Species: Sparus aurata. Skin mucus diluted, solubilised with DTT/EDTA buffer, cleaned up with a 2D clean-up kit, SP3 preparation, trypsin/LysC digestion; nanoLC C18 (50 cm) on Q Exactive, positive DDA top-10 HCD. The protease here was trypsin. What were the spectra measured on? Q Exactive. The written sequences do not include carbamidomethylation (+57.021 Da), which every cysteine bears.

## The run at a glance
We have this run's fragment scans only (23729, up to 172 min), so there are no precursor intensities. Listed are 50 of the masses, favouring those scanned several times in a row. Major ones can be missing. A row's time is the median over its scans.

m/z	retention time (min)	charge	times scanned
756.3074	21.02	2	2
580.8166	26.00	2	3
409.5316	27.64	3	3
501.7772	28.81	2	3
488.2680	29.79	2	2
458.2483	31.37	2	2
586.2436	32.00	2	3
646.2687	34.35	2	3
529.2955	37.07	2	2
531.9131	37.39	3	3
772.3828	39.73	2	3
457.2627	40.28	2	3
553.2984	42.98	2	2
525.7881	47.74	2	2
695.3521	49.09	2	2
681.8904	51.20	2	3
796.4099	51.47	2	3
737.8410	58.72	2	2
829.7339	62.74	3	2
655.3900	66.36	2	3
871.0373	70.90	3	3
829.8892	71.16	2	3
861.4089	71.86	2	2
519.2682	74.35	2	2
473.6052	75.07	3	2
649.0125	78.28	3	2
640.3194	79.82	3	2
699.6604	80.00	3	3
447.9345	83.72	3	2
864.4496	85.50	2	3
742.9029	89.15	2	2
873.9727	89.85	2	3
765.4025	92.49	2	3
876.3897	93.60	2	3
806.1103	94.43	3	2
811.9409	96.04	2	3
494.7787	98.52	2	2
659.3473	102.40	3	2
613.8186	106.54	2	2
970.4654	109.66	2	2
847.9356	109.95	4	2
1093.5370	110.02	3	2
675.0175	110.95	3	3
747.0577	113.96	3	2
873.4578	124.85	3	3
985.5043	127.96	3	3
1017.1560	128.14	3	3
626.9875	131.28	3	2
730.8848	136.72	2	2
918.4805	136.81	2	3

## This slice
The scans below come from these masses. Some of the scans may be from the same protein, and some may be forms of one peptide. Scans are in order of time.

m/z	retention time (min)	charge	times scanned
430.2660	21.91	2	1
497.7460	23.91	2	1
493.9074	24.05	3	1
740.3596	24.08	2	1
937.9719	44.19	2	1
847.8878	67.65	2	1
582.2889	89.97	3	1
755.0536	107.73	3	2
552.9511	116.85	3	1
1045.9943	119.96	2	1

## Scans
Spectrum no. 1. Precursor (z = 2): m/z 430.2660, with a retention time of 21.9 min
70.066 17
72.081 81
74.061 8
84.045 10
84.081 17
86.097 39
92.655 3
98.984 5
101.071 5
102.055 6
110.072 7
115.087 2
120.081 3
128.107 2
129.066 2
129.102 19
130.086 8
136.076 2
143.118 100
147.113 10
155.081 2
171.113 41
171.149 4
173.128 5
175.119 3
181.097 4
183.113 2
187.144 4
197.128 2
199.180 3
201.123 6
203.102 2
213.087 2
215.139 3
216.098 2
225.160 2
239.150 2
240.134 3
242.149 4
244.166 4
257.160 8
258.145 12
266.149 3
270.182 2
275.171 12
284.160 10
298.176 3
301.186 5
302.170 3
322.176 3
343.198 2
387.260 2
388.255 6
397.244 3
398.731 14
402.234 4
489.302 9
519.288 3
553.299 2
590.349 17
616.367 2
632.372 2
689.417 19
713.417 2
Possible identities:
  AVVTTIQK (high, 99%)
From: Keratin 97 (LOC115578798, A0A671TRP5) (or a close relative)
Peak labels:
y1 +K 147.113
y2 +Q 275.171
y3 +I 388.255
y4 +T 489.302
y5 +T 590.349
y6 +V 689.417
b2 +AV 171.113
b3 +V 270.182
b7 713.417
y1-H2O 129.102
y1-NH3 130.086
y2-H2O 257.160
y2-NH3 258.145
a2 143.118
int(VT-CO) 173.128
int(VT-H2O) 183.113
int(TI-CO) 187.144
int(TI-H2O) 197.128
int(VT) 201.123
int(TT) 203.102
int(TI) 215.139
int(IQ) 242.149
int(VTT-H2O) 284.160
int(VTT) 302.170
int(TIQ) 343.198
immonium V 72.081
immonium T 74.061
immonium Q-NH3 84.045
immonium K-NH3 84.081
immonium L/I 86.097
immonium Q 101.071

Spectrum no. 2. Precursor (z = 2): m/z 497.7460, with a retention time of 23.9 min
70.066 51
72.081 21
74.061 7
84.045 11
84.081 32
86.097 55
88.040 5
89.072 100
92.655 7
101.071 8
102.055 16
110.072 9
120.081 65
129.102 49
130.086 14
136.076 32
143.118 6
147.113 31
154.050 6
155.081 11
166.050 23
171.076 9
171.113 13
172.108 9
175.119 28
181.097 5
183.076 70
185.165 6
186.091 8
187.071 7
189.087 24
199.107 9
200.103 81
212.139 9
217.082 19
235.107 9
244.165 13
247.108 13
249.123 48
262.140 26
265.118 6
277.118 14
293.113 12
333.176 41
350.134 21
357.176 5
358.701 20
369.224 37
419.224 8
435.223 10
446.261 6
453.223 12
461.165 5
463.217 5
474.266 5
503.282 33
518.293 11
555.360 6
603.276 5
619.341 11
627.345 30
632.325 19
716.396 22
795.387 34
Possible identities:
  AQYEGIADK (high, 99%)
From: Keratin 97 (LOC115578798, A0A671TRP5) (or a close relative)
Peak labels:
y1 +K 147.113
y2 +D 262.140
y3 +A 333.176
y4 +I 446.261
y5 +G 503.282
y6 +E 632.325
y7 +Y 795.387
b2 +AQ 200.103
y1-H2O 129.102
y1-NH3 130.086
y8-H2O++ 453.223
b2-NH3 183.076
a2 172.108
int(YEG) 350.134
int(GIAD) 357.176
int(YEGI) 463.217
immonium E-H2O 84.045
immonium K-NH3 84.081
immonium L/I 86.097
immonium D 88.040
immonium Q 101.071
immonium E 102.055
immonium Y 136.076

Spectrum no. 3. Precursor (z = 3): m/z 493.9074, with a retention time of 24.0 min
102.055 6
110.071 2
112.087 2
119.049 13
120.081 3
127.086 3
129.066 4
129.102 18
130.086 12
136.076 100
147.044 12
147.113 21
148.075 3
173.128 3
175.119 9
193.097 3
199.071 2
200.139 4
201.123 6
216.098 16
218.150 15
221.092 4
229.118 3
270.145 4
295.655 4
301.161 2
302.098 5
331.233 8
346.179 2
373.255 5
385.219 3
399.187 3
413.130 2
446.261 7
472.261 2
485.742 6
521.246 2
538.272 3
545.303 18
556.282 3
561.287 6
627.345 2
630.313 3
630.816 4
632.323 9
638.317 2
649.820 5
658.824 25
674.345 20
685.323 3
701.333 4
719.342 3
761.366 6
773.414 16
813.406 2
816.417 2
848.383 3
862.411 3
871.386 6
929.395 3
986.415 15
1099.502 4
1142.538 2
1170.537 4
Possible identities:
  YGSRGPTEADDLAK (high, 99%)
From: Glucose-6-phosphate 1-dehydrogenase (G6PD, A0A671W2T6)
Peak labels:
y1 +K 147.113
y2 +A 218.150
y3 +L 331.233
y4 +D 446.261
y5 +D 561.287
y6 +A 632.323
y7 +E 761.366
y8 +T 862.411
y12++ 630.313
y13++ +G 658.824
b2 +YG 221.092
b5 +SRG 521.246
b7 +PT 719.342
b8 +E 848.383
y1-H2O 129.102
y1-NH3 130.086
y2-H2O 200.139
y2-NH3 201.123
y13-H2O++ 649.820
b7-H2O 701.333
a2 193.097
int(DL) 229.118
int(GSR) 301.161
int(ADD) 302.098
int(PTEA) 399.187
immonium E 102.055
immonium R-NH3 112.087
immonium Y 136.076
y12++ iso1 630.816
Another precursor seems to contribute: TNVEGDVVR (2+), giving y1 175.119, b2 216.098, y3 373.255, y5 545.303, y6 674.345, y7 773.414

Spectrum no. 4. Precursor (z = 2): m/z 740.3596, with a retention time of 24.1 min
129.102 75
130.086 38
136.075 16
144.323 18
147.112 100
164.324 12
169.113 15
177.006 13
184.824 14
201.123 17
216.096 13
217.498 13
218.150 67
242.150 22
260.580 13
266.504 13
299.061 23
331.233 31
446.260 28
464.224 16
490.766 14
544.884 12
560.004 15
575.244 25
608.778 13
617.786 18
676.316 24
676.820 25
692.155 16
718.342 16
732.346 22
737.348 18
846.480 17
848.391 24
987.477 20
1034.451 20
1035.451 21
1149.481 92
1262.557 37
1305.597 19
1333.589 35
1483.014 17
Same neutral mass as scan 3, at another charge and at about the same time. Shared peaks include scan 3's b8, y1, y2, y3 and y4.
Possible identities:
  YGSRGPTEADDLAK (fairly high, 90%)
From: Glucose-6-phosphate 1-dehydrogenase (G6PD, A0A671W2T6)
Peak labels:
y1 +K 147.112
y2 +A 218.150
y3 +L 331.233
y4 +D 446.260
b4 464.224
b8 848.391
b10 +AD 1034.451
b11 +D 1149.481
b11++ 575.244
b12 +L 1262.557
b13 +A 1333.589
y1-H2O 129.102
y1-NH3 130.086
y2-NH3 201.123
a13 1305.597
immonium Y 136.075
b10 iso1 1035.451

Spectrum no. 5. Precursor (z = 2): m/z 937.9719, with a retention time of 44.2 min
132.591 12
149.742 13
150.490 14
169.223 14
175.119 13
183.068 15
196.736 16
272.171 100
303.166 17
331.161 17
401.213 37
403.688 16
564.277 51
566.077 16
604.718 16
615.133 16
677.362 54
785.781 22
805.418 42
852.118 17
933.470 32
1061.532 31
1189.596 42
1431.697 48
Possible identities:
  ISSGVNQQQQQLYEPR (high, 99%)
From: E3 SUMO-protein ligase RanBP2 (RANBP2, A0A671X3V7)
Peak labels:
y1 +R 175.119
y2 +P 272.171
y3 +E 401.213
y4 +Y 564.277
y5 +L 677.362
y6 +Q 805.418
y7 +Q 933.470
y8 +Q 1061.532
y9 +Q 1189.596
y11 +NQ 1431.697
int(SSGV) 331.161

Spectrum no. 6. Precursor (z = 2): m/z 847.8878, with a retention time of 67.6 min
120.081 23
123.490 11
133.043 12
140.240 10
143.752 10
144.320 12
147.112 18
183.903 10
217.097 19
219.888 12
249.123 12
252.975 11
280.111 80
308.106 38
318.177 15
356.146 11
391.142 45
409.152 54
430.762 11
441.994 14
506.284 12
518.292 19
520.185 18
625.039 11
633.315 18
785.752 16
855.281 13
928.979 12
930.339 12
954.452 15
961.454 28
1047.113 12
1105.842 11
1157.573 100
Possible identities:
  CFTEPVDNVDSLNGK (high, 99%)
From: Serine protease (A0A671UFL1)
Peak labels:
y1 +K 147.112
y3 +NG 318.177
y5 +SL 518.292
y6 +D 633.315
y9 +DNV 961.454
y11 +PV 1157.573
b2 +CF 308.106
b3 +T 409.152
b3-H2O 391.142
b4-H2O 520.185
a1 133.043
a2 280.111
int(FT) 249.123
immonium F 120.081

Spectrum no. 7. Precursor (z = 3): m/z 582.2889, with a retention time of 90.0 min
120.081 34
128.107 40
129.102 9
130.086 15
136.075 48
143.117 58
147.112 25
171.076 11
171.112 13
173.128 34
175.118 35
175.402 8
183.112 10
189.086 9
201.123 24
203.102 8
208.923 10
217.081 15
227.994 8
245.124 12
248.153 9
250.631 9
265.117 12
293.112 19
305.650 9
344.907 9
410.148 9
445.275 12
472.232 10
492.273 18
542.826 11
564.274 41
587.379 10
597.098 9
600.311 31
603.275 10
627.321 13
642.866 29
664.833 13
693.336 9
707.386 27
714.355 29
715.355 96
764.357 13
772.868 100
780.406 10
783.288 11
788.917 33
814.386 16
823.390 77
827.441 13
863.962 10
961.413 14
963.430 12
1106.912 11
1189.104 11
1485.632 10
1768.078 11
Possible identities:
  VTDTETDRLSAFFSR (high, 99%)
From: Glucose-6-phosphate 1-dehydrogenase (G6PD, A0A671W2T6)
Peak labels:
y1 +R 175.118
y5 627.321
y6 +S 714.355
y7 +L 827.441
y8++ +R 492.273
y10++ +TD 600.311
y11++ +E 664.833
y12++ +T 715.355
y13++ +D 772.868
y14++ +T 823.390
b2 +VT 201.123
y2-NH3 245.124
y5-NH3++ 305.650
y13-NH3++ 764.357
y14-H2O++ 814.386
b2-H2O 183.112
a2 173.128
int(TD-CO) 189.086
int(TD) 217.081
immonium F 120.081

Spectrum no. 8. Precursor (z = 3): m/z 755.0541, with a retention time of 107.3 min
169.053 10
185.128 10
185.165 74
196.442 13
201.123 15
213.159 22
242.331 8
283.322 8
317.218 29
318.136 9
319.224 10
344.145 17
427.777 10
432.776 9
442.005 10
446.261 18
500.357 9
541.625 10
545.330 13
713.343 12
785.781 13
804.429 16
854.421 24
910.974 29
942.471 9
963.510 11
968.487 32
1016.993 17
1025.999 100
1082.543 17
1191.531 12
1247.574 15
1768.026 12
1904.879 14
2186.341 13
Possible identities:
  VLDDLTTTRSDLEMQVEGLK (fairly high, 90%)
From: Keratin 97 (LOC115578798, A0A671TRP5) (or a close relative)
Peak labels:
y3 +GLK 317.218
y4 +E 446.261
y5 +V 545.330
y7 +MQ 804.429
y16++ 910.974
y17++ +D 968.487
y18++ +D 1025.999
y19++ +L 1082.543
b2 +VL 213.159
y18-H2O++ 1016.993
a2 185.165
int(LDD) 344.145

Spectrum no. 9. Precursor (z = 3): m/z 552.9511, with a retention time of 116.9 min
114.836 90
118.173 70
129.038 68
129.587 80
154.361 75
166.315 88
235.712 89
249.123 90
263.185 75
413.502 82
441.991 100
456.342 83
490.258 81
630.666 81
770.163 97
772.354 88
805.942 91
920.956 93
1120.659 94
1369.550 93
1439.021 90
Possible identities:
  YSVFYIHTVGGTNAK (low, 60%)
  something unlisted (low, 40%)
From: Serine protease (A0A671UFL1), if the peptide is right
Peak labels:
y5 490.258

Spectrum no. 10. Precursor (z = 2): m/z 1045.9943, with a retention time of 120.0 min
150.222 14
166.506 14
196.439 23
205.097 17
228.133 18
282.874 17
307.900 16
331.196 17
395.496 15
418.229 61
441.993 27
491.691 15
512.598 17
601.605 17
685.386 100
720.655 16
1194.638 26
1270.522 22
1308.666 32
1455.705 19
Possible identities:
  FGESTGGFNFSFQPGISPSK (fairly high, 90%)
From: E3 SUMO-protein ligase RanBP2 (RANBP2, A0A671X3V7)
Peak labels:
y3 +PSK 331.196
y4 +S 418.229
y7 +PGI 685.386
y12 1308.666
b2 +FG 205.097

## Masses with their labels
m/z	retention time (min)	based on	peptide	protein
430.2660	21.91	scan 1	AVVTTIQK	Keratin 97 (A0A671TRP5) (or a close relative)
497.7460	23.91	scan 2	AQYEGIADK	Keratin 97 (A0A671TRP5) (or a close relative)
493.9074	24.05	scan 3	YGSRGPTEADDLAK	G6PD
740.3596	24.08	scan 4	YGSRGPTEADDLAK	G6PD
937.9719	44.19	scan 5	ISSGVNQQQQQLYEPR	RANBP2
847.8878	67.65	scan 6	CFTEPVDNVDSLNGK	Serine protease (A0A671UFL1)
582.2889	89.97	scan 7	VTDTETDRLSAFFSR	G6PD
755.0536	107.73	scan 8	VLDDLTTTRSDLEMQVEGLK	Keratin 97 (A0A671TRP5) (or a close relative)
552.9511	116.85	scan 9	YSVFYIHTVGGTNAK (uncertain)	Serine protease (A0A671UFL1), if the peptide is right
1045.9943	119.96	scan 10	FGESTGGFNFSFQPGISPSK	RANBP2

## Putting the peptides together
- Scans 1, 2 and 8: 3 peptides of Keratin 97 (LOC115578798, A0A671TRP5). These scans cover residues 176-195, 242-250 and 380-387 of its 430 residues.
- Scans 3, 4 and 7: 2 peptides of Glucose-6-phosphate 1-dehydrogenase (G6PD, A0A671W2T6). These scans cover residues 115-129 and 511-524 of its 542 residues.
- Scans 5 and 10: 2 peptides of E3 SUMO-protein ligase RanBP2 (RANBP2, A0A671X3V7). These scans cover residues 506-521 and 2129-2148 of its 3092 residues.